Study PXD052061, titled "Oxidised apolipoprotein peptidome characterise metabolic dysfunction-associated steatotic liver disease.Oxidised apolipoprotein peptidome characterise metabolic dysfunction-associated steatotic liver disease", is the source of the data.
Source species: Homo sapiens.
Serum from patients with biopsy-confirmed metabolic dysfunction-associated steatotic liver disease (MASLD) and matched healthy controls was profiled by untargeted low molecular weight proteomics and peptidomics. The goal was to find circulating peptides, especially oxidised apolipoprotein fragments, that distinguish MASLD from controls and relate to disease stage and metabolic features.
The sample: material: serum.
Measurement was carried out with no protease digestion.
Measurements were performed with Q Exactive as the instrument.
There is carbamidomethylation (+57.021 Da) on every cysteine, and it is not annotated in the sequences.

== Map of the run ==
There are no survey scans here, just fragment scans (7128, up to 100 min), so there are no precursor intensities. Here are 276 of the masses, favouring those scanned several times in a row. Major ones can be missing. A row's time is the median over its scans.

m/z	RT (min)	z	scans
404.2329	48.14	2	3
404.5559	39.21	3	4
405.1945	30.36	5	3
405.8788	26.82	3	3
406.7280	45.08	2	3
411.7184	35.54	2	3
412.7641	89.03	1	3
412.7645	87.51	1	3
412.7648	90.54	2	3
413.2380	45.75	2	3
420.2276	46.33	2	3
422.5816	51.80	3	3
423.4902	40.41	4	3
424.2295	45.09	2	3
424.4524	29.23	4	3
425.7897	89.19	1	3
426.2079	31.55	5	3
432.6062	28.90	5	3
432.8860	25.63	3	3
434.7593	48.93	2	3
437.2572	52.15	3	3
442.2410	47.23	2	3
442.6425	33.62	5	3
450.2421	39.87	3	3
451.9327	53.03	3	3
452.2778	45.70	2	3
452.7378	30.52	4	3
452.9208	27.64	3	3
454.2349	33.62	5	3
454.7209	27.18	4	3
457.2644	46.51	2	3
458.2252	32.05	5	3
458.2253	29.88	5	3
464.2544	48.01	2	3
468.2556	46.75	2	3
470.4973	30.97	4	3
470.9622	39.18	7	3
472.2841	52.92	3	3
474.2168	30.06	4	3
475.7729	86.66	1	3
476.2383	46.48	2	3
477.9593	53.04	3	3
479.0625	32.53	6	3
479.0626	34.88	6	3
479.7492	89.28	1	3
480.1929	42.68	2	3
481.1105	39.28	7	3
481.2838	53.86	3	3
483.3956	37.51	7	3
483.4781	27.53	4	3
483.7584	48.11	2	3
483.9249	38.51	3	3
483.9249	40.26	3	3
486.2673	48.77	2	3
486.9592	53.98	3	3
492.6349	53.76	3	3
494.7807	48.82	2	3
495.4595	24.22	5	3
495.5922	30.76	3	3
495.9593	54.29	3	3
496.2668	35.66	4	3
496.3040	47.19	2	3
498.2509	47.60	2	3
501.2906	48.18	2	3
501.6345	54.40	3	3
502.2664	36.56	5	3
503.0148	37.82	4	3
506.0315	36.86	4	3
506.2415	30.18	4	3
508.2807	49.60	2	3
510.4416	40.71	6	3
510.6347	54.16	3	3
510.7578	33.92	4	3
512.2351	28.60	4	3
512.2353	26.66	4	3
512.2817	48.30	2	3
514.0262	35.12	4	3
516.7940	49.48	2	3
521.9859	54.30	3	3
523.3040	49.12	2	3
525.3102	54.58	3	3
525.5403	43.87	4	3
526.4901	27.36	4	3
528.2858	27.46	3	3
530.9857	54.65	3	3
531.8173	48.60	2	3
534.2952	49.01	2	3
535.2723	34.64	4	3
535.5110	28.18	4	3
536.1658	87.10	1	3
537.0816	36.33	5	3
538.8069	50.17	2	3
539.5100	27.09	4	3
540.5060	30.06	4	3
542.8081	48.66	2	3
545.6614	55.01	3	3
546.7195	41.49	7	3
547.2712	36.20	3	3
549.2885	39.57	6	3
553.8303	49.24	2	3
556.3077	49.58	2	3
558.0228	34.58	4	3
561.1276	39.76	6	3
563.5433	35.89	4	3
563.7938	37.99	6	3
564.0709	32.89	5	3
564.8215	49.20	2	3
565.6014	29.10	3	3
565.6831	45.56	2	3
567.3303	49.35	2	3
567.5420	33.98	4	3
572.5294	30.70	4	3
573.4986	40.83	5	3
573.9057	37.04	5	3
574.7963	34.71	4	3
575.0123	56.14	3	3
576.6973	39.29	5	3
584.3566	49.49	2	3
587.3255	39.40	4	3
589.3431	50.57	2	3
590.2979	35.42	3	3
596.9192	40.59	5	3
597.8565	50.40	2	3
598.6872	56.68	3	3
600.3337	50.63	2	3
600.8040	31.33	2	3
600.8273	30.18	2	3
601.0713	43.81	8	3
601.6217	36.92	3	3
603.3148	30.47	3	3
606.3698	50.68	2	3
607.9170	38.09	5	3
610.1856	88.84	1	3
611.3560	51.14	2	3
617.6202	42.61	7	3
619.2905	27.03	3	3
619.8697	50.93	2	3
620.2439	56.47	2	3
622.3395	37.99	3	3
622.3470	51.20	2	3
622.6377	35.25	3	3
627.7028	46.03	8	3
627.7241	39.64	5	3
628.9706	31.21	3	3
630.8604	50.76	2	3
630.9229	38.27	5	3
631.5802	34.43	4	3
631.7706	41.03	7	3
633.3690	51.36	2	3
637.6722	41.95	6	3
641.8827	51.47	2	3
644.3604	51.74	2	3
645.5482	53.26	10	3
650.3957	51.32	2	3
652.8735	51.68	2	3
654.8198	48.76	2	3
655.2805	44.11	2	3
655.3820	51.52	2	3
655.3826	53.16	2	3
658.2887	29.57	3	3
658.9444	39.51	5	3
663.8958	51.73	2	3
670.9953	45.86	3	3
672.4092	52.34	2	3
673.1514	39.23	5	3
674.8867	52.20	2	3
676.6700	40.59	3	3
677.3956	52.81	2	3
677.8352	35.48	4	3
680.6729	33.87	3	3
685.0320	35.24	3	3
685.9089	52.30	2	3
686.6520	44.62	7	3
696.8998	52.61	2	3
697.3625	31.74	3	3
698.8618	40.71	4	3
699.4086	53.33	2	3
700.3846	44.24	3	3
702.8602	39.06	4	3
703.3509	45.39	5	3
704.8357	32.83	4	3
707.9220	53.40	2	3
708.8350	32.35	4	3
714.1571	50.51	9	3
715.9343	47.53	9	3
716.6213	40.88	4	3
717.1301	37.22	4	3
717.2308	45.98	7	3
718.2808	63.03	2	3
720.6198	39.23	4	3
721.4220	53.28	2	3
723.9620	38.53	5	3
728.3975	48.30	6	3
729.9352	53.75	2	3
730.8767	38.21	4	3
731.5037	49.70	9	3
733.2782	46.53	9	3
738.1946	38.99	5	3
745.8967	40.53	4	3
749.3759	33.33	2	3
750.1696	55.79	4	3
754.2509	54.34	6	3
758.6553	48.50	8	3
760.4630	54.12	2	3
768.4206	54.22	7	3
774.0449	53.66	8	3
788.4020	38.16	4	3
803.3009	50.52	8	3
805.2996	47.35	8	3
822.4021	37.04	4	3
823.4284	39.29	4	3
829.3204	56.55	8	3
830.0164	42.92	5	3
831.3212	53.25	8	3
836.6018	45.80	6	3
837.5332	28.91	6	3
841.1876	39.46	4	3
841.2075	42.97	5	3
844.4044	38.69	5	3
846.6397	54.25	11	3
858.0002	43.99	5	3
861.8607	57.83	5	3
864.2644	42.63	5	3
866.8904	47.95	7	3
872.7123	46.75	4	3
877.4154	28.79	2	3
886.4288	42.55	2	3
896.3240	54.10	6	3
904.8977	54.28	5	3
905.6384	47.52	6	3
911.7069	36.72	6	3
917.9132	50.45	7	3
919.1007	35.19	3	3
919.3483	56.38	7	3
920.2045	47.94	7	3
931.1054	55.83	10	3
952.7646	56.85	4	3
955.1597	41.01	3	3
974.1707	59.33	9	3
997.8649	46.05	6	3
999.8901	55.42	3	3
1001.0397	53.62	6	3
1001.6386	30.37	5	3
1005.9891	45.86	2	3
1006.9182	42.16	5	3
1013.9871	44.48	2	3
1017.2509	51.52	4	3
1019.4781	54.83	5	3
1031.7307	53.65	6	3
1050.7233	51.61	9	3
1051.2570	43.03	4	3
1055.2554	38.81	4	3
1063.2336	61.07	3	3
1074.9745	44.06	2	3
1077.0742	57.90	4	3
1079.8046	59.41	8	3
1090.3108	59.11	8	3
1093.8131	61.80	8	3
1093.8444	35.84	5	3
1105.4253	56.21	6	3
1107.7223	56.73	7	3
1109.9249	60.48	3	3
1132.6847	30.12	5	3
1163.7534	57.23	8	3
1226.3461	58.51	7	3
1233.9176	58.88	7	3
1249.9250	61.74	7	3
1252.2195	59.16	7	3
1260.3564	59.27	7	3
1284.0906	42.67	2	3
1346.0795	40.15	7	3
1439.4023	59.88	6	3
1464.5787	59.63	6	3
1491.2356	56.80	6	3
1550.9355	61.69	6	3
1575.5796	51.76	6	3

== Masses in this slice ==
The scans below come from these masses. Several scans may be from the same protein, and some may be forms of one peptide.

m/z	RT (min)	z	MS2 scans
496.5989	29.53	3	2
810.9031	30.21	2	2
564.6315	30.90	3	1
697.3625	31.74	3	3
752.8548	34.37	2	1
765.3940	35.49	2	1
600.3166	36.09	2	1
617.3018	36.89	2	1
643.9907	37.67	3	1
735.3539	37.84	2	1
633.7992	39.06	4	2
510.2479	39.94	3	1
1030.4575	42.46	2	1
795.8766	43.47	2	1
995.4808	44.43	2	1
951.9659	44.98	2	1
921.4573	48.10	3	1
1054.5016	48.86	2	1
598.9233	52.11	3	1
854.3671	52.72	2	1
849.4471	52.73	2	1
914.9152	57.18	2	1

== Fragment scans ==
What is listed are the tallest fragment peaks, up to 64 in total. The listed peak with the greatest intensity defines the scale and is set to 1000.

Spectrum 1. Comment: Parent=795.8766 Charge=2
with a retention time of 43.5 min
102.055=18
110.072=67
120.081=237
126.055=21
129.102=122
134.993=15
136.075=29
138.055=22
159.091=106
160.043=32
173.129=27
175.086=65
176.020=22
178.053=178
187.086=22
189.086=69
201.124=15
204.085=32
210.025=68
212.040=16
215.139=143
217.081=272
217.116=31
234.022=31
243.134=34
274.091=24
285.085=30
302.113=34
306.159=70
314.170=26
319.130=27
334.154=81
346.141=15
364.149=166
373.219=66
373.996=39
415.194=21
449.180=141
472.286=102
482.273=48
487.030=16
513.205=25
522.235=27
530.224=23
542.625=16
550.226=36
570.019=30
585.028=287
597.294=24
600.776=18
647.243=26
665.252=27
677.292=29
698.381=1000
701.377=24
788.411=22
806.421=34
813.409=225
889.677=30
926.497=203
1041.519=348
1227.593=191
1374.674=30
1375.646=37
Explained peaks:
698.381  y6
1041.519  y9
217.081  b2
120.081  F immonium
813.409  y7
926.497  y8
1227.593  y10
364.149  b3
449.180  int FWD
159.091  W immonium
472.286  y4
334.154  int FW
306.159  int FW-CO
189.086  a2
373.219  y3
482.273  int PEVR
550.226  b4
302.113  int WD
217.116  y2
1374.674  y11
522.235  a4
665.252  b5
647.243  b5-H2O
530.224  int WDLD
415.194  int WDL
102.055  y1-H2O
346.141  b3-H2O
Proposed sequence: SEFWDLDPEVRPT - 99%
From: Apolipoprotein C-III (APOC3, P02656)

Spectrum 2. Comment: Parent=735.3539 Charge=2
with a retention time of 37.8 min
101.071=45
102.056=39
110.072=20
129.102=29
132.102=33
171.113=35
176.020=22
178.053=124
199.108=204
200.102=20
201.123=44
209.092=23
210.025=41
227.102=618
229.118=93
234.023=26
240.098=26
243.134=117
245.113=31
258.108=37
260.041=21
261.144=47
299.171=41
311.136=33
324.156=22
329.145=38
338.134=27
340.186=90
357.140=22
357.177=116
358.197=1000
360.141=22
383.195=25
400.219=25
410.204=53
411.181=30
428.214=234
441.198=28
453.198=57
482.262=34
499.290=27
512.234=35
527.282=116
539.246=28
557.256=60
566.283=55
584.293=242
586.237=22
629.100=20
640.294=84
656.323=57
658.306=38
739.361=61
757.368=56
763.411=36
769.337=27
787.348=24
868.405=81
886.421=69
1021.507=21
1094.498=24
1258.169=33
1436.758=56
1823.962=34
Explained peaks:
358.197  y3
227.102  int EP
584.293  y5
428.214  b4
199.108  int EP-CO
243.134  y2-H2O
357.177  b3
527.282  b5
229.118  b2
340.186  y3-H2O
868.405  b8-H2O
886.421  b8
739.361  b7-H2O
656.323  b6
453.198  int EPEP
757.368  b7
566.283  y5-H2O
410.204  b4-H2O
261.144  y2
101.071  Q immonium
201.123  a2
299.171  int QAV
102.056  E immonium
329.145  int EQA
258.108  int EQ
171.113  int AV
132.102  y1
311.136  int EQA-H2O
499.290  a5
240.098  int EQ-H2O
400.219  a4
1094.498  b10-H2O
209.092  int EP-H2O
324.156  int PEP
360.141  int ETE
200.102  int QA
Proposed sequence: VEQAVETEPEPEL - 99%
From: Apolipoprotein E (APOE, P02649)

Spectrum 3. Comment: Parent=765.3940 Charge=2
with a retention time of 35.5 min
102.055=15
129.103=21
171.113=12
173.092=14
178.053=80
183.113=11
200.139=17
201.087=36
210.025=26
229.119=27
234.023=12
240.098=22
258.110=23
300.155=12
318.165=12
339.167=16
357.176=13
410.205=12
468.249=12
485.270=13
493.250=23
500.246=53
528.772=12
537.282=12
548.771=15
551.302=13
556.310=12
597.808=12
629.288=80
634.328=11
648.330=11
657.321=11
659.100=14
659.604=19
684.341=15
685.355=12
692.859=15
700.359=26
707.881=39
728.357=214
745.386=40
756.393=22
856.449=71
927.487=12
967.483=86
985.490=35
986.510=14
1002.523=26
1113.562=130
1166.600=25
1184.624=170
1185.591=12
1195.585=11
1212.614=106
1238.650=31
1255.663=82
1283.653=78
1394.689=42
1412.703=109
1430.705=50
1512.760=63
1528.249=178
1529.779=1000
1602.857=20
Explained peaks:
1529.779  prec
728.357  b6
1184.624  a10
1113.562  b9
1412.703  b12
1212.614  b10
967.483  b8-H2O
1255.663  a11
629.288  b5
1283.653  b11
856.449  b7
500.246  b4
1394.689  b12-H2O
707.881  y12(2+)
985.490  b8
229.119  y2-H2O
700.359  a6
493.250  b8(2+)
756.393  prec-H2O(2+)
339.167  int EQV-H2O
102.055  E immonium
548.771  b9-NH3(2+)
485.270  int VKEQ
357.176  int EQV
597.808  b10-H2O(2+)
300.155  y3-H2O
318.165  y3
1195.585  b10-NH3
Proposed sequence: DRLDEVKEQVAEV - 99%
From: Apolipoprotein E (APOE, P02649)

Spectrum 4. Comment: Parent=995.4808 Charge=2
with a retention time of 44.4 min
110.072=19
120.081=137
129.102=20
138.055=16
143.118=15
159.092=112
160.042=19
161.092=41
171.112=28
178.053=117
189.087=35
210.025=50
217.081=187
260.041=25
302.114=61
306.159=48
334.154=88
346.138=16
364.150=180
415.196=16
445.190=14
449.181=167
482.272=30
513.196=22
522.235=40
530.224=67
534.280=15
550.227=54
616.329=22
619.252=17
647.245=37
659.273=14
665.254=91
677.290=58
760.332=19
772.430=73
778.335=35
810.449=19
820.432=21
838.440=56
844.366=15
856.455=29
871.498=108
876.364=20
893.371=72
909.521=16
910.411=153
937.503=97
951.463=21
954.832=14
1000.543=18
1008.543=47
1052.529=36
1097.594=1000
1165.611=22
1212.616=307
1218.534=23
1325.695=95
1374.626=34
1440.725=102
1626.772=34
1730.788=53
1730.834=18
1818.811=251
Compared with scan 1, the neutral mass is about 399.21 Da heavier. Shared peaks include scan 1's b2, b3, b4 and b5. Moved by the same mass: scan 1's y2 to 616.329 (y7 here), y3 to 772.430 (y8 here), y4 to 871.498 (y9 here), y6 to 1097.594 (y11 here), y7 to 1212.616 (y12 here).
Explained peaks:
1097.594  y11
1212.616  y12
217.081  b2
364.150  b3
449.181  int FWD
120.081  F immonium
159.092  W immonium
871.498  y9
1440.725  y14
1325.695  y13
665.254  b5
334.154  int FW
772.430  y8
893.371  b7
530.224  int WDLD
302.114  int WD
550.227  b4
1730.788  b15
306.159  int FW-CO
161.092  y2
522.235  a4
647.245  b5-H2O
778.335  b6
189.087  a2
1374.626  b11
482.272  int PEVR
171.112  int AV
1218.534  b10
616.329  y7
760.332  b6-H2O
1000.543  y10
346.138  b3-H2O
415.196  int WDL
143.118  int AV-CO
Proposed sequence: SEFWDLDPEVRPTSAVAA - 99%
From: Apolipoprotein C-III (APOC3, P02656)

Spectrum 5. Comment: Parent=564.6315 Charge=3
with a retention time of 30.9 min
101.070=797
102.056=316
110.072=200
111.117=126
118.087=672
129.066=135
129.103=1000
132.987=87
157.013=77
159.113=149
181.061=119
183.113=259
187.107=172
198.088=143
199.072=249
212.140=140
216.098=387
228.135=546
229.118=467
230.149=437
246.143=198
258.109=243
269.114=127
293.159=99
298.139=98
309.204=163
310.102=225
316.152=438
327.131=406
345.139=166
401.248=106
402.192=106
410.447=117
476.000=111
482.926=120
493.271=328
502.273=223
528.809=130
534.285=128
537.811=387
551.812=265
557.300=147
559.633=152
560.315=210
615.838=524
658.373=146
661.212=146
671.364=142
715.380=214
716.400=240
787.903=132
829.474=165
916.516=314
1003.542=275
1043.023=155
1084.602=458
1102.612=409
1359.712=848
Explained peaks:
1359.712  b13
101.070  Q immonium
118.087  y1
228.135  y2-H2O
615.838  b12(2+)
229.118  y2-NH3
1084.602  b11-H2O
316.152  y3-NH3
230.149  b2
1102.612  b11
327.131  int QES-H2O
216.098  int SQ
493.271  b10-H2O(2+)
102.056  E immonium
916.516  b9
1003.542  b10
551.812  b11(2+)
258.109  int QE
716.400  b7
502.273  b10(2+)
246.143  y2
187.107  int SV
345.139  int QES
829.474  b8
159.113  int SV-CO
198.088  int SQ-H2O
671.364  b13-H2O(2+)
212.140  b2-H2O
787.903  b15(2+)
Proposed sequence: TKTAKDALSSVQESQV - 99%
From: Apolipoprotein C-III (APOC3, P02656)

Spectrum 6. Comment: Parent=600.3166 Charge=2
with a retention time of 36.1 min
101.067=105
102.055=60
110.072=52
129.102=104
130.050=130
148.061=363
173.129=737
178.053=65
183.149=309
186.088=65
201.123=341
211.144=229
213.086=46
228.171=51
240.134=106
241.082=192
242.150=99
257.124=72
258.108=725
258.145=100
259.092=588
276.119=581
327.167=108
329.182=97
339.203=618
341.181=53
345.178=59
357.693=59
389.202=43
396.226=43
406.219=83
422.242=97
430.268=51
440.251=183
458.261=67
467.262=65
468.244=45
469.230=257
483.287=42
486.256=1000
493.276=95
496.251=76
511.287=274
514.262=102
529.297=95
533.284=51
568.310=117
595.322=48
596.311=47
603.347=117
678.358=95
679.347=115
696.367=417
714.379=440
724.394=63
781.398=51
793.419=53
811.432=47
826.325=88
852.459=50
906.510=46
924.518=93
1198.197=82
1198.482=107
Explained peaks:
486.256  y4
173.129  a2
258.108  y2-H2O
339.203  int QPL
259.092  y2-NH3
276.119  y2
714.379  b8
696.367  b8-H2O
148.061  y1
201.123  b2
183.149  int PL-CO
511.287  b6-H2O
469.230  y4-NH3
211.144  int PL
440.251  b5-H2O
130.050  y1-H2O
568.310  b7-H2O
327.167  b4-H2O
240.134  b3-H2O
258.145  b3
242.150  int LQ
329.182  int GSLA
529.297  b6
924.518  b10
257.124  int AGQ
458.261  b5
467.262  int QPLQ
186.088  int GQ
102.055  E immonium
345.178  b4
793.419  b9-H2O
430.268  a5
811.432  b9
906.510  b10-H2O
468.244  y4-H2O
389.202  y3
396.226  int GQPL
Proposed sequence: TVGSLAGQPLQE - 99%
From: Apolipoprotein E (APOE, P02649)

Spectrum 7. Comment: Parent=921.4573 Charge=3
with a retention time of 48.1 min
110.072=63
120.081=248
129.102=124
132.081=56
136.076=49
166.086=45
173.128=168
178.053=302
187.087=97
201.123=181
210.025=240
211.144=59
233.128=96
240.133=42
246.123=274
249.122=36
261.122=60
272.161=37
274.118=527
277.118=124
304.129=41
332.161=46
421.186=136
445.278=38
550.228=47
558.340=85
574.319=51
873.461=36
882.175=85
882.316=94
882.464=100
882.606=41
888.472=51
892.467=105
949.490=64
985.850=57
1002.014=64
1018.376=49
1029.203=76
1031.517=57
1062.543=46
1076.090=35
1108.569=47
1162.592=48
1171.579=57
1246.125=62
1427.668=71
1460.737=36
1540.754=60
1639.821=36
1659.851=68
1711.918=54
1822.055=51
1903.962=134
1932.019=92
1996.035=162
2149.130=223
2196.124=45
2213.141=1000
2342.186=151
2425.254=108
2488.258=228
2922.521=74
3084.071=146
Explained peaks:
2213.141  y19
274.118  b2
246.123  a2
120.081  F immonium
2149.130  y19-CH4SO
2342.186  y20
421.186  b3
1903.962  y16
277.118  int FE
2425.254  y21-CH4SO
1659.851  y14
1002.014  y17(2+)
211.144  int PL
1171.579  y20(2+)
574.319  y5
1162.592  y20-H2O(2+)
550.228  b4
2196.124  y19-NH3
445.278  y4
249.122  int FE-CO
Proposed sequence: SWFEPLVEDM[Oxidation]QRQWAGLVEKVQA - 90%
From: Apolipoprotein E (APOE, P02649)

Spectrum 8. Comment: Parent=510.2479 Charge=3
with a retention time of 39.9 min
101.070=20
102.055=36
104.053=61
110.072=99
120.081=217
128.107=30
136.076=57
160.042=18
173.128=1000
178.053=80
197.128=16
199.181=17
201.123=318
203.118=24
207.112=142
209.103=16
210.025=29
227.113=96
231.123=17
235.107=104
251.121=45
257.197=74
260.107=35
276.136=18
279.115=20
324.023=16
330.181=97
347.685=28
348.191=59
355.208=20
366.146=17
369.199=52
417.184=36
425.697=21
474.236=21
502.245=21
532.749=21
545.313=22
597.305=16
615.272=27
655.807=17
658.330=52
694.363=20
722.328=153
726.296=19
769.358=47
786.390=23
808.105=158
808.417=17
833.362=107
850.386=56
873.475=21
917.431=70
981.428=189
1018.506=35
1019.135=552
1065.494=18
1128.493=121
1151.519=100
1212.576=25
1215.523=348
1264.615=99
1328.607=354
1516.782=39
Explained peaks:
173.128  a2
1328.607  y11
1215.523  y10
201.123  b2
120.081  F immonium
981.428  y8
722.328  y6
207.112  int SF-CO
1128.493  y9
833.362  y7-NH3
235.107  int SF
110.072  H immonium
1264.615  y11-CH4SO
330.181  int LSF-H2O
227.113  y2
917.431  y8-CH4SO
104.053  M immonium
348.191  int LSF
136.076  Y immonium
850.386  y7
658.330  y6-CH4SO
251.121  int FM-CO
417.184  y7-NH3(2+)
260.107  int MQ
786.390  y7-CH4SO
425.697  y7(2+)
502.245  y4
355.208  y3
101.070  Q immonium
279.115  int FM
276.136  int M[Oxidation]K
366.146  int SFM
655.807  y11-H2O(2+)
209.103  y2-H2O
Proposed sequence: SLLSFMQGYM[Oxidation]KHA - 99%
From: Apolipoprotein C-III (APOC3, P02656)

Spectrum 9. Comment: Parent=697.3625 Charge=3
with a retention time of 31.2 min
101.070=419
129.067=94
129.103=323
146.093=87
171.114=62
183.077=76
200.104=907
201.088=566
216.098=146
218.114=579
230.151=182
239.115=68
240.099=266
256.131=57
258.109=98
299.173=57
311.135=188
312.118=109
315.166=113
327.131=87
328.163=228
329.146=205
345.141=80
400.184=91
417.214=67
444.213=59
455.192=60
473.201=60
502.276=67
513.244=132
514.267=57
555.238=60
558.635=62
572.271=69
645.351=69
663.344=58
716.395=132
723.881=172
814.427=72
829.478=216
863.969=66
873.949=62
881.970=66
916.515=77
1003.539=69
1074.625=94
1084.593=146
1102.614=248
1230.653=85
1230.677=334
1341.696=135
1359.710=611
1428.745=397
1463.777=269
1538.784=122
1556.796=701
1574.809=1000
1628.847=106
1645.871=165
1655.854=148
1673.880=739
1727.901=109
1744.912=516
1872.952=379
Compared with scan 5, the neutral mass is about 398.19 Da heavier. Recurring here: that scan's b2, b7, b8, b9, b10, b10(2+), b11 and b13.
Explained peaks:
1574.809  b15
200.104  y2-H2O
1673.880  b16
1556.796  b15-H2O
1359.710  b13
218.114  y2
201.088  y2-NH3
1744.912  b17
101.070  Q immonium
1428.745  b14-H2O
1872.952  b18
1230.677  b12
240.099  int QE-H2O
1102.614  b11
328.163  y3-H2O
829.478  b8
329.146  y3-NH3
230.151  b2
723.881  b14(2+)
1645.871  a16
1655.854  b16-H2O
216.098  int SQ
1084.593  b11-H2O
1341.696  b13-H2O
716.395  b7
315.166  int AKD
1727.901  b17-NH3
258.109  int QE
1074.625  a11
400.184  y4-NH3
327.131  int QES-H2O
345.141  int QES
916.515  b9
645.351  b6
1003.539  b10
417.214  y4
502.276  b10(2+)
863.969  b17-H2O(2+)
171.114  int VA
473.201  int QESQ
444.213  int SVQE
299.173  int QVA
Proposed sequence: TKTAKDALSSVQESQVAQQA - 99%
From: Apolipoprotein C-III (APOC3, P02656)

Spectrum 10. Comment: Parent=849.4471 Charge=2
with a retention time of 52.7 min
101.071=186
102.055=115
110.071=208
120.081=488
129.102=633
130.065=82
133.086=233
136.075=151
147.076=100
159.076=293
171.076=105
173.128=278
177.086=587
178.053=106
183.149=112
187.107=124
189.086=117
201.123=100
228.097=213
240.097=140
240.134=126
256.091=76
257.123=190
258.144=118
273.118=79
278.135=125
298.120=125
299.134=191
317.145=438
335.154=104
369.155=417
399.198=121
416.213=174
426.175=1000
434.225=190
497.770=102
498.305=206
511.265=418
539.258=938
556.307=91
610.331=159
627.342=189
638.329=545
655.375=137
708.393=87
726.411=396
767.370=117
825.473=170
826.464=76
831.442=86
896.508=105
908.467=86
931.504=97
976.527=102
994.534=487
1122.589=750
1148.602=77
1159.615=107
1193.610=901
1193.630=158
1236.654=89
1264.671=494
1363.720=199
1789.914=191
Explained peaks:
426.175  b4
539.258  b5
1122.589  b10
177.086  y2
638.329  b6
1264.671  b12
994.534  b9
317.145  y4-H2O
511.265  a5
369.155  b3
159.076  y2-H2O
1363.720  b13
434.225  y5
101.071  Q immonium
416.213  y5-H2O
610.331  a6
1193.630  b11
240.134  int EK-H2O
298.120  b2
278.135  y3
258.144  int EK
189.086  int TS
767.370  b7
102.055  E immonium
1159.615  y12
171.076  int TS-H2O
335.154  y4
976.527  b9-H2O
497.770  b9(2+)
Proposed sequence: [Gln->pyro-Glu]-QWAGLVEKVQAAVGTSA - 99%
From: Apolipoprotein E (APOE, P02649)

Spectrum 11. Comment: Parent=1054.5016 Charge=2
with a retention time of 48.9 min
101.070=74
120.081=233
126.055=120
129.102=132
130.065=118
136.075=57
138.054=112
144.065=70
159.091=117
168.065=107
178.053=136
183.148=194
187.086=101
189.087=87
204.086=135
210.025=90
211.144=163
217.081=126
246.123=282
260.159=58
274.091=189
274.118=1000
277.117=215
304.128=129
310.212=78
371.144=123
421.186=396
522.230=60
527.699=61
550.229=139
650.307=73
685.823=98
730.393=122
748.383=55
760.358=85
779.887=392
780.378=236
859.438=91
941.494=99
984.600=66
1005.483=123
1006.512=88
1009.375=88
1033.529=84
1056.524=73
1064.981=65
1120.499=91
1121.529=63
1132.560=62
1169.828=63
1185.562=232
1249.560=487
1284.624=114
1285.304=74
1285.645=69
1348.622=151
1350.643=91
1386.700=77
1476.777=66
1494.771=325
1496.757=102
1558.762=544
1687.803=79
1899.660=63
Against scan 7, the neutral mass is about 654.36 Da lighter. Recurring here: scan 7's b2, b3 and b4. Moved by the same mass: that scan's y14 to 1005.483 (y8 here), y19 to 1558.762 (y13 here), y20 to 1687.803 (y14 here).
Explained peaks:
274.118  b2
1558.762  y13
1249.560  y10
421.186  b3
779.887  y13(2+)
1494.771  y13-CH4SO
246.123  a2
120.081  F immonium
1185.562  y10-CH4SO
277.117  int FE
183.148  int PL-CO
211.144  int PL
1348.622  y11
550.229  b4
1005.483  y8
730.393  y6
159.091  W immonium
1284.624  y11-CH4SO
941.494  y8-CH4SO
859.438  b7
1120.499  y9
760.358  b6
1687.803  y14
310.212  int PLV
101.070  Q immonium
1056.524  y9-CH4SO
522.230  a4
260.159  y3
Proposed sequence: SWFEPLVEDM[Oxidation]QRQWAGL - 99%
From: Apolipoprotein E (APOE, P02649)

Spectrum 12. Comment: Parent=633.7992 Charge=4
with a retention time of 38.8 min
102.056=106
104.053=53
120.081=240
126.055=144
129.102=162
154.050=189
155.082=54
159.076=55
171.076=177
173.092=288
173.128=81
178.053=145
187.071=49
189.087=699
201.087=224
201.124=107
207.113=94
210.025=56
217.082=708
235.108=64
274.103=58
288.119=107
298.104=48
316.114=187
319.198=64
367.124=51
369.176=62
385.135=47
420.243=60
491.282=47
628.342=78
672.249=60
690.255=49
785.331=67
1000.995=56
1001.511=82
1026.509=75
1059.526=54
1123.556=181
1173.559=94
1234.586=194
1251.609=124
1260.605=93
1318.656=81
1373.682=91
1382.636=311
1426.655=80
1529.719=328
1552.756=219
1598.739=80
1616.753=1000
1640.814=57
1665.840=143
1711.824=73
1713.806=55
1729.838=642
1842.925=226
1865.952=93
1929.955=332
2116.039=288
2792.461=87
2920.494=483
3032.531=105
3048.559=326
Explained peaks:
1616.753  y14
217.082  b2
189.087  a2
1729.838  y15
1929.955  y17
1529.719  y13
173.092  y2-H2O
2116.039  y19
120.081  F immonium
1842.925  y16
201.087  int EA
1552.756  y14-CH4SO
1234.586  y11-NH3
316.114  int AED
1123.556  y10
1665.840  y15-CH4SO
1251.609  y11
201.124  int SL
288.119  b3
102.056  E immonium
207.113  int SF-CO
1865.952  y17-CH4SO
1318.656  y12-CH4SO
173.128  int SL-CO
1598.739  y14-H2O
628.342  y6
1711.824  y15-H2O
785.331  b8-H2O
319.198  y3
235.108  int SF
420.243  y4
672.249  b7-H2O
274.103  int DAS
1000.995  y18(2+)
159.076  int AS
104.053  M immonium
187.071  int DA
690.255  b7
298.104  int AED-H2O
491.282  y5
Proposed sequence: SEAEDASLLSFMQGYM[Oxidation]KHATKTA - 99%
From: Apolipoprotein C-III (APOC3, P02656)

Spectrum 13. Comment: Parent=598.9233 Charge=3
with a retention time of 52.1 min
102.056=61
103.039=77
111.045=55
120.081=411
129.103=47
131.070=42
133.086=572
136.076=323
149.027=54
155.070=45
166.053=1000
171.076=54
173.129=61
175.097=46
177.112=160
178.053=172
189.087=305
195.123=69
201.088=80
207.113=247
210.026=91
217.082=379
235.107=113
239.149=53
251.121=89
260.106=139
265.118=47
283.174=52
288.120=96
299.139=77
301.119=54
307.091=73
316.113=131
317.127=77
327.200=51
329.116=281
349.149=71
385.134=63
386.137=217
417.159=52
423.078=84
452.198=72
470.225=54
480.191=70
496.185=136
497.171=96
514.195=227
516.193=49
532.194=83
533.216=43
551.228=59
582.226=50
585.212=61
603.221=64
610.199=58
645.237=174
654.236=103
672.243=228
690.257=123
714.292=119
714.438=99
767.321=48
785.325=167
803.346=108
Compared with scan 12, the neutral mass is about 737.42 Da lighter. The peaks in common include that scan's b2, b3 and b7. Moved by the same mass: that scan's y10 to 386.137 (y3 here), y11 to 514.195 (y4 here).
Explained peaks:
166.053  y1
120.081  F immonium
217.082  b2
136.076  Y immonium
189.087  a2
329.116  y2
207.113  int SF-CO
672.243  b7-H2O
514.195  y4
386.137  y3
645.237  y5
785.325  b8-H2O
260.106  int MQ
496.185  y4-H2O
316.113  int AED
690.257  b7
235.107  int SF
803.346  b8
497.171  y4-NH3
288.120  b3
532.194  b5
201.088  int EA
317.127  int MQG
349.149  int QGY
480.191  int MQGY
603.221  b6
102.056  E immonium
585.212  b6-H2O
417.159  b4
265.118  y2-CH4SO
Proposed sequence: SEAEDASLLSFMQGYM[Oxidation] - 99%
From: Apolipoprotein C-III (APOC3, P02656)

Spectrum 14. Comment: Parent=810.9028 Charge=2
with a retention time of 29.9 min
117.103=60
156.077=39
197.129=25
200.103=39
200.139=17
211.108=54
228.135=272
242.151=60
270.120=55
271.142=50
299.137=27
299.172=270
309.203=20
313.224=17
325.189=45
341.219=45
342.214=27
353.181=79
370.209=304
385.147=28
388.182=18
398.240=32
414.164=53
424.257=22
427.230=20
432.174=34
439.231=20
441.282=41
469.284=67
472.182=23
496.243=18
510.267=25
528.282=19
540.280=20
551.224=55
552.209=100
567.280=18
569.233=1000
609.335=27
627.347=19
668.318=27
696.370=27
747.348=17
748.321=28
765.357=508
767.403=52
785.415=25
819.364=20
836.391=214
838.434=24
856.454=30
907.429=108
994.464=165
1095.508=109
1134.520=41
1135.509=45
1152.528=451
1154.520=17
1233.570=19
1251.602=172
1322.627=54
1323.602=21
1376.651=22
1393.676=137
Explained peaks:
569.233  y5
765.357  y7
1152.528  y12
370.209  b4
228.135  b2
299.172  b3
836.391  y8
1251.602  y13
994.464  y10
1393.676  y15
1095.508  y11
907.429  y9
552.209  y5-NH3
353.181  b4-NH3
242.151  int AAV
270.120  y2
551.224  y5-H2O
211.108  b2-NH3
1322.627  y14
414.164  int PSDN
767.403  b9-H2O
271.142  int QAA
1135.509  y12-NH3
1134.520  y12-H2O
156.077  y1
200.103  int QA
856.454  b10
748.321  y7-NH3
385.147  y3
696.370  b8-H2O
342.214  a4
609.335  b7-H2O
785.415  b9
197.129  int PV
472.182  y4
1376.651  y15-NH3
819.364  y8-NH3
627.347  b7
496.243  int PVPSD
200.139  a2
747.348  y7-H2O
Proposed sequence: VQAAVGTSAAPVPSDNH - 99%
From: Apolipoprotein E (APOE, P02649)

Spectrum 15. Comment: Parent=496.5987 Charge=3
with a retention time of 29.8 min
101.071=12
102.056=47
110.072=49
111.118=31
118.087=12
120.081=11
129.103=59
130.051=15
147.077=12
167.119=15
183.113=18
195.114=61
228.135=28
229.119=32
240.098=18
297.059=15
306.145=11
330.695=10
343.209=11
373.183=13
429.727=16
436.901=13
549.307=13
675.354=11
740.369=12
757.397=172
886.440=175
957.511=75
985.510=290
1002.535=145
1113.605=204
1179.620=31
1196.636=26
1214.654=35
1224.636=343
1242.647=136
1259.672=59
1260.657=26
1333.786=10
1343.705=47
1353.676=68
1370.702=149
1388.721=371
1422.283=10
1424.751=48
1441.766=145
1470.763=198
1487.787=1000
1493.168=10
Explained peaks:
1487.787  prec
1224.636  b10-H2O
985.510  b8
1113.605  b9
886.440  b7
757.397  b6
1370.702  b11
1242.647  b10
957.511  a8
1353.676  b11-NH3
102.056  E immonium
1214.654  a10
229.119  y2-NH3
228.135  y2-H2O
373.183  b3
549.307  y9-H2O(2+)
740.369  b6-NH3
118.087  y1
101.071  Q immonium
Proposed sequence: TRDRLDEVKEQV - 99%
From: Apolipoprotein E (APOE, P02649)

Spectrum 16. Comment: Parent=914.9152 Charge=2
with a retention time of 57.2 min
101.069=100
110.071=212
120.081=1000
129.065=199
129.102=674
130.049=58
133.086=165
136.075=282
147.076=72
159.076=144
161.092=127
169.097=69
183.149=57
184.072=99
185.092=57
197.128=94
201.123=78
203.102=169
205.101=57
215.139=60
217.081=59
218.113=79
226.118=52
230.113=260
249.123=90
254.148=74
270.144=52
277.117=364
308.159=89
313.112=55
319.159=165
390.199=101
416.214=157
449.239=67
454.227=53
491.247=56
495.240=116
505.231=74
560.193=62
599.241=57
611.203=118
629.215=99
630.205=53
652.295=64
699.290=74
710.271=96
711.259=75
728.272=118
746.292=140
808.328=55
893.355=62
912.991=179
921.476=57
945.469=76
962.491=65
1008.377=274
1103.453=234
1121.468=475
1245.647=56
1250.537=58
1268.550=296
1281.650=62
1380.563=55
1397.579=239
Explained peaks:
120.081  F immonium
1121.468  b11
277.117  int FE
1008.377  b10
230.113  int TGA
1397.579  b13
1103.453  b11-H2O
129.065  int GA
319.159  y4
159.076  int TG
746.292  b8
161.092  y2
390.199  int IFE
101.069  int GA-CO
629.215  b7-H2O
197.128  int LT-H2O
249.123  int FE-CO
218.113  y3
505.231  int DIFE
560.193  b6
893.355  b9
215.139  int LT
217.081  b2
1250.537  b12-H2O
491.247  int FELT
1380.563  b13-NH3
313.112  b4-H2O
Proposed sequence: ESGGDNSVFDIFELTGAA - 99%
From: Thrombospondin-1 (THBS1, P07996)

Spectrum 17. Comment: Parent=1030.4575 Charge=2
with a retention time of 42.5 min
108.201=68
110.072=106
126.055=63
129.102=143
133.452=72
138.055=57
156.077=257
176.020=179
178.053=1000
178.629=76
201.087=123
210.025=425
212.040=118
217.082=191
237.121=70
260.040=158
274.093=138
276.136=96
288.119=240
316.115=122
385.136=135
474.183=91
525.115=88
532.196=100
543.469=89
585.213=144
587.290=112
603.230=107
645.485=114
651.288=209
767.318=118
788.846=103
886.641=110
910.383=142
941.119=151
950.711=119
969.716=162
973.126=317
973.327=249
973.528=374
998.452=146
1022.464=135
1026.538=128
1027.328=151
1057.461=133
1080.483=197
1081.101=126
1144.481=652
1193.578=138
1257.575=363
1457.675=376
Against scan 13, this peptide measures about 265.15 Da heavier. The peaks in common include scan 13's b2, b3, b5 and b6. Shifted by that mass: scan 13's y3 to 651.288 (y5 here), y5 to 910.383 (y7 here).
Explained peaks:
1144.481  y9
1457.675  y12
1257.575  y10
156.077  y1
288.119  b3
651.288  y5
217.082  b2
998.452  prec-CH4SO(2+)
585.213  b6-H2O
910.383  y7
1193.578  y10-CH4SO
1057.461  y8
316.115  int AED
587.290  y5-CH4SO
603.230  b6
110.072  H immonium
532.196  b5
Proposed sequence: SEAEDASLLSFMQGYM[Oxidation]KH - 95%
From: Apolipoprotein C-III (APOC3, P02656)

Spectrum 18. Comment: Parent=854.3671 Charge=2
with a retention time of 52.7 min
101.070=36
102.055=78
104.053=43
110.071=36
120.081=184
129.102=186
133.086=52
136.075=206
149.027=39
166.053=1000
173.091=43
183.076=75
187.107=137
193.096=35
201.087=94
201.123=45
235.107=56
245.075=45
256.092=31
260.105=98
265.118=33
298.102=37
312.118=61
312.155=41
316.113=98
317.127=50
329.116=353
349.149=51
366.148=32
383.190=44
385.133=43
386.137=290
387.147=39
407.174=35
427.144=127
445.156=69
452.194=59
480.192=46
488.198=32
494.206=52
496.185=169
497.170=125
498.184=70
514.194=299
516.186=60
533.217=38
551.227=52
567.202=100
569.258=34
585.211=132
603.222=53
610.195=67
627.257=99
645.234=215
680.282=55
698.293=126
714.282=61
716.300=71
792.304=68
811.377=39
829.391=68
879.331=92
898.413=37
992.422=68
Compared with scan 13, this peptide measures about 87.03 Da lighter. Shared peaks include scan 13's y1, y2, y3, y4 and y5. Moved by the same mass: that scan's b3 to 201.087 (b2 here), b5 to 445.156 (b4 here), b6 to 516.186 (b5 here), b7 to 603.222 (b6 here).
Explained peaks:
166.053  y1
329.116  y2
514.194  y4
386.137  y3
645.234  y5
136.075  Y immonium
120.081  F immonium
496.185  y4-H2O
585.211  b6-H2O
427.144  b4-H2O
698.293  b7-H2O
497.170  y4-NH3
260.105  int MQ
316.113  int AED
201.087  b2
879.331  y7
102.055  a1
183.076  b2-H2O
716.300  b7
498.184  b5-H2O
445.156  b4
992.422  y8
792.304  y6
829.391  b8
312.118  b3-H2O
516.186  b5
235.107  int SF
603.222  b6
494.206  int SFMQ
349.149  int QGY
317.127  int MQG
480.192  int MQGY
201.123  int SL
245.075  int ED
104.053  M immonium
173.091  a2
387.147  int AEDA
811.377  b8-H2O
898.413  b9-H2O
298.102  int AED-H2O
101.070  Q immonium
407.174  int FMQ
265.118  y2-CH4SO
488.198  a5
366.148  int SFM
Proposed sequence: EAEDASLLSFMQGYM[Oxidation] - 99%
From: Apolipoprotein C-III (APOC3, P02656)

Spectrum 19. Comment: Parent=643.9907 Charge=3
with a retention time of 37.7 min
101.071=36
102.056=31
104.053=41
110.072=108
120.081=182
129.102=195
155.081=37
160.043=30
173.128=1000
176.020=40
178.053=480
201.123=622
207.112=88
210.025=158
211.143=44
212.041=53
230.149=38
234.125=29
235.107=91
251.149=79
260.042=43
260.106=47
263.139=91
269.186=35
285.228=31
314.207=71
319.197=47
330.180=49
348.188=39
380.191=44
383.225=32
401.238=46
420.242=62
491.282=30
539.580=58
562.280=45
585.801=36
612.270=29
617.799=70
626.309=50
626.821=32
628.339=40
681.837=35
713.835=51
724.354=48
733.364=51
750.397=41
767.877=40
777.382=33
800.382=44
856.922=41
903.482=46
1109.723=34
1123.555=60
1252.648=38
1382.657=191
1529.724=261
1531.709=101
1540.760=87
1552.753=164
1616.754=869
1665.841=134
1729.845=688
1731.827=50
Relative to scan 8, the neutral mass is about 401.23 Da heavier. Recurring here: scan 8's b2. Moved by the same mass, divided by the ion's charge: scan 8's y2 to 628.339 (y6 here), y6 to 1123.555 (y10 here), y7(2+) to 626.309 (y11(2+) here), y8 to 1382.657 (y12 here), y9 to 1529.724 (y13 here).
Explained peaks:
173.128  a2
1616.754  y14
1729.845  y15
201.123  b2
1529.724  y13
1382.657  y12
120.081  F immonium
1552.753  y14-CH4SO
1665.841  y15-CH4SO
110.072  H immonium
235.107  int SF
207.112  int SF-CO
314.207  b3
617.799  y11-NH3(2+)
420.242  y4
1123.555  y10
626.309  y11(2+)
260.106  int MQ
319.197  y3
401.238  b4
562.280  y10(2+)
104.053  M immonium
628.339  y6
230.149  int TK
101.071  Q immonium
383.225  b4-H2O
491.282  y5
Proposed sequence: SLLSFMQGYM[Oxidation]KHATKTA - 99%
From: Apolipoprotein C-III (APOC3, P02656)

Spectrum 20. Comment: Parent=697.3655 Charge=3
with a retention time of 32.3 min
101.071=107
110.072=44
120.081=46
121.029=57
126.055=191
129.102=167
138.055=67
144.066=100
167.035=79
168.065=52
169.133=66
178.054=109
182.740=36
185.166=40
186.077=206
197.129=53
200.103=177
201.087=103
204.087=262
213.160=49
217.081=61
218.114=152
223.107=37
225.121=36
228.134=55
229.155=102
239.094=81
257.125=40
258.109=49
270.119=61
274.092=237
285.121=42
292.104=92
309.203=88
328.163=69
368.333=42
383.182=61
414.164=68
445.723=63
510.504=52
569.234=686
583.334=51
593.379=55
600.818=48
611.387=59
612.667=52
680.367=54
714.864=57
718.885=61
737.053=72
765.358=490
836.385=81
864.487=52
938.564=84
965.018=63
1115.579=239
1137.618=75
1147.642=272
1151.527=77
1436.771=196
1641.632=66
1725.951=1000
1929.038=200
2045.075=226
Compared with scan 14, the neutral mass is about 469.28 Da heavier. Shared peaks include that scan's y2, y5, y7 and y8.
Explained peaks:
569.234  y5
765.358  y7
101.071  Q immonium
938.564  b9
836.385  y8
414.164  int PSDN
383.182  y7(2+)
270.119  y2
228.134  int AVG
583.334  b12-H2O(2+)
213.160  b2
110.072  H immonium
285.121  y5(2+)
185.166  a2
Proposed sequence: LVEKVQAAVGTSAAPVPSDNH - 90%
From: Apolipoprotein E (APOE, P02649)

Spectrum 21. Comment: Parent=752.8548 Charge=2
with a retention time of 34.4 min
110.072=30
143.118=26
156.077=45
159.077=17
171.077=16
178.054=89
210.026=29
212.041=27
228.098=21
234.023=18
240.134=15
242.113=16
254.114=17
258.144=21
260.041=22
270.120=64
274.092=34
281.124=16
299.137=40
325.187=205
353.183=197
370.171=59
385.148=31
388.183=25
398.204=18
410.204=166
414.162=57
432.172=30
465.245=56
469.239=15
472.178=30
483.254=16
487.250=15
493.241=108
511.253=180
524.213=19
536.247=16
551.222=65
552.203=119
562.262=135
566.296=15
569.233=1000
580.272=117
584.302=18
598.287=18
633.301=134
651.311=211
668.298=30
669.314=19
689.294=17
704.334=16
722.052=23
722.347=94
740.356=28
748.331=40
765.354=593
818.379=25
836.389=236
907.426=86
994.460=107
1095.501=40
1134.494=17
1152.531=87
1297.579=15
Against scan 14, the neutral mass is about 116.10 Da lighter. Recurring here: scan 14's y4, y5, y7, y8, y9, y10, y11 and y12. Shifted by that mass: scan 14's b4 to 254.114 (b3 here), b7 to 511.253 (b6 here), b9 to 669.314 (b8 here), b10 to 740.356 (b9 here).
Explained peaks:
569.233  y5
765.354  y7
836.389  y8
651.311  b8-H2O
325.187  a4
353.183  b4
511.253  b6
410.204  b5
552.203  y5-NH3
580.272  b7-H2O
493.241  b6-H2O
994.460  y10
722.347  b9-H2O
1152.531  y12
907.426  y9
551.222  y5-H2O
270.120  y2
414.162  int PSDN
156.077  y1
748.331  y7-NH3
1095.501  y11
385.148  y3
472.178  y4
668.298  y6
110.072  H immonium
740.356  b9
818.379  y8-H2O
258.144  int VGT
669.314  b8
598.287  b7
159.077  int GT
254.114  b3
483.254  a6
240.134  int AAP
Proposed sequence: [Gln->pyro-Glu]-QAAVGTSAAPVPSDNH - 99%
From: Apolipoprotein E (APOE, P02649)

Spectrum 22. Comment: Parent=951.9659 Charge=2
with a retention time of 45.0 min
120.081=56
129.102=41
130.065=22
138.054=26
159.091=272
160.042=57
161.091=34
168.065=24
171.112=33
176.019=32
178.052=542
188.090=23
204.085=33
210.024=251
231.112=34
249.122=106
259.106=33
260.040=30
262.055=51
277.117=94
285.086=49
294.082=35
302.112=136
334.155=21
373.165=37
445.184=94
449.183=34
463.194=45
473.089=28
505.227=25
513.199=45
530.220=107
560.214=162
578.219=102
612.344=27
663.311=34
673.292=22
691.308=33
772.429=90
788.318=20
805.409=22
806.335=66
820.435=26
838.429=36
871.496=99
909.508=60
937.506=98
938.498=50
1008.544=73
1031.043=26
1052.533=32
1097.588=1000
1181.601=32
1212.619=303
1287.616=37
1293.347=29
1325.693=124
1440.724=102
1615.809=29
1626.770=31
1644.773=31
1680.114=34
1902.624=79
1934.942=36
Relative to scan 4, this peptide measures about 87.03 Da lighter. The peaks in common include that scan's y2, y8, y9, y11, y12, y13 and y14. Moved by the same mass: scan 4's b3 to 277.117 (b2 here), b4 to 463.194 (b3 here), b5 to 578.219 (b4 here), b6 to 691.308 (b5 here), b7 to 806.335 (b6 here).
Explained peaks:
1097.588  y11
1212.619  y12
159.091  W immonium
560.214  b4-H2O
302.112  int WD
1325.693  y13
530.220  int WDLD
249.122  a2
578.219  b4
1440.724  y14
871.496  y9
445.184  b3-H2O
277.117  b2
772.429  y8
806.335  b6
120.081  F immonium
463.194  b3
663.311  a5
161.091  y2
449.183  int FWD
171.112  int AV
691.308  b5
259.106  b2-H2O
673.292  b5-H2O
334.155  int FW
788.318  b6-H2O
Proposed sequence: EFWDLDPEVRPTSAVAA - 99%
From: Apolipoprotein C-III (APOC3, P02656)

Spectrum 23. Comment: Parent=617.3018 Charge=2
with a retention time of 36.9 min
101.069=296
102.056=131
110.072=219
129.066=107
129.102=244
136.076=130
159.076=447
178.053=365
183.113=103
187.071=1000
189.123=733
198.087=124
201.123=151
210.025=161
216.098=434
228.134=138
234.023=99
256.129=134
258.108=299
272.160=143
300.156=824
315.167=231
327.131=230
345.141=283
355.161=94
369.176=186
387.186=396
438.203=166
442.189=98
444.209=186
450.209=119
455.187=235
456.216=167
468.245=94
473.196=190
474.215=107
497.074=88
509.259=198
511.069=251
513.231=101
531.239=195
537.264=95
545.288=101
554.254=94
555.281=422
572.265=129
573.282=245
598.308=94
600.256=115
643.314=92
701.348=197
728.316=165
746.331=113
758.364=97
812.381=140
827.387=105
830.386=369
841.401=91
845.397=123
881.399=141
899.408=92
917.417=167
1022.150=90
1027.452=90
Explained peaks:
187.071  b2
300.156  b3
189.123  y2
159.076  a2
216.098  int SQ
555.281  b6-H2O
387.186  b4
830.386  b8
258.108  int QE
345.141  int QES
573.282  b6
315.167  int SVQ
327.131  int QES-H2O
701.348  b7
473.196  int QESQ
369.176  b4-H2O
444.209  int SVQE
456.216  b5-H2O
917.417  b9
201.123  int LS
272.160  a3
812.381  b8-H2O
228.134  int VQ
102.056  E immonium
198.087  int SQ-H2O
474.215  b5
183.113  int LS-H2O
545.288  a6
643.314  y6-H2O
899.408  b9-H2O
1027.452  b10-H2O
Proposed sequence: DALSSVQESQVA - 99%
From: Apolipoprotein C-III (APOC3, P02656)

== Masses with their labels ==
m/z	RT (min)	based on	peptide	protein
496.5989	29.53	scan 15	TRDRLDEVKEQV	APOE
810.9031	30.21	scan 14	VQAAVGTSAAPVPSDNH	APOE
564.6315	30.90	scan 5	TKTAKDALSSVQESQV	APOC3
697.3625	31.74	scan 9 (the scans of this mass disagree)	TKTAKDALSSVQESQVAQQA	APOC3
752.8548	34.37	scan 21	[Gln->pyro-Glu]-QAAVGTSAAPVPSDNH	APOE
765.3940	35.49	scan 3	DRLDEVKEQVAEV	APOE
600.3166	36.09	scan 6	TVGSLAGQPLQE	APOE
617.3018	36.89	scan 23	DALSSVQESQVA	APOC3
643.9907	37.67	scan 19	SLLSFMQGYM[Oxidation]KHATKTA	APOC3
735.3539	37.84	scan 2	VEQAVETEPEPEL	APOE
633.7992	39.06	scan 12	SEAEDASLLSFMQGYM[Oxidation]KHATKTA	APOC3
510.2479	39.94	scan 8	SLLSFMQGYM[Oxidation]KHA	APOC3
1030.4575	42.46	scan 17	SEAEDASLLSFMQGYM[Oxidation]KH	APOC3
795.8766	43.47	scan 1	SEFWDLDPEVRPT	APOC3
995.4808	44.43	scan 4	SEFWDLDPEVRPTSAVAA	APOC3
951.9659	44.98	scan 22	EFWDLDPEVRPTSAVAA	APOC3
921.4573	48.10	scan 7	SWFEPLVEDM[Oxidation]QRQWAGLVEKVQA	APOE
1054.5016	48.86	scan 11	SWFEPLVEDM[Oxidation]QRQWAGL	APOE
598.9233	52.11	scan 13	SEAEDASLLSFMQGYM[Oxidation]	APOC3
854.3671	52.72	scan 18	EAEDASLLSFMQGYM[Oxidation]	APOC3
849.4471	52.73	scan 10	[Gln->pyro-Glu]-QWAGLVEKVQAAVGTSA	APOE
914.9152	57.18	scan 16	ESGGDNSVFDIFELTGAA	THBS1

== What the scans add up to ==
- Scans 1, 4, 5, 8, 9, 12, 13, 17, 18, 19, 22 and 23: 12 peptides of Apolipoprotein C-III (APOC3, P02656). These scans cover residues 21-59 and 82-99 of its 99 residues.
- Scans 2, 3, 6, 7, 10, 11, 14, 15, 20 and 21: 10 peptides of Apolipoprotein E (APOE, P02649). These scans cover residues 20-32, 212-223, 243-257 and 281-317 of its 317 residues.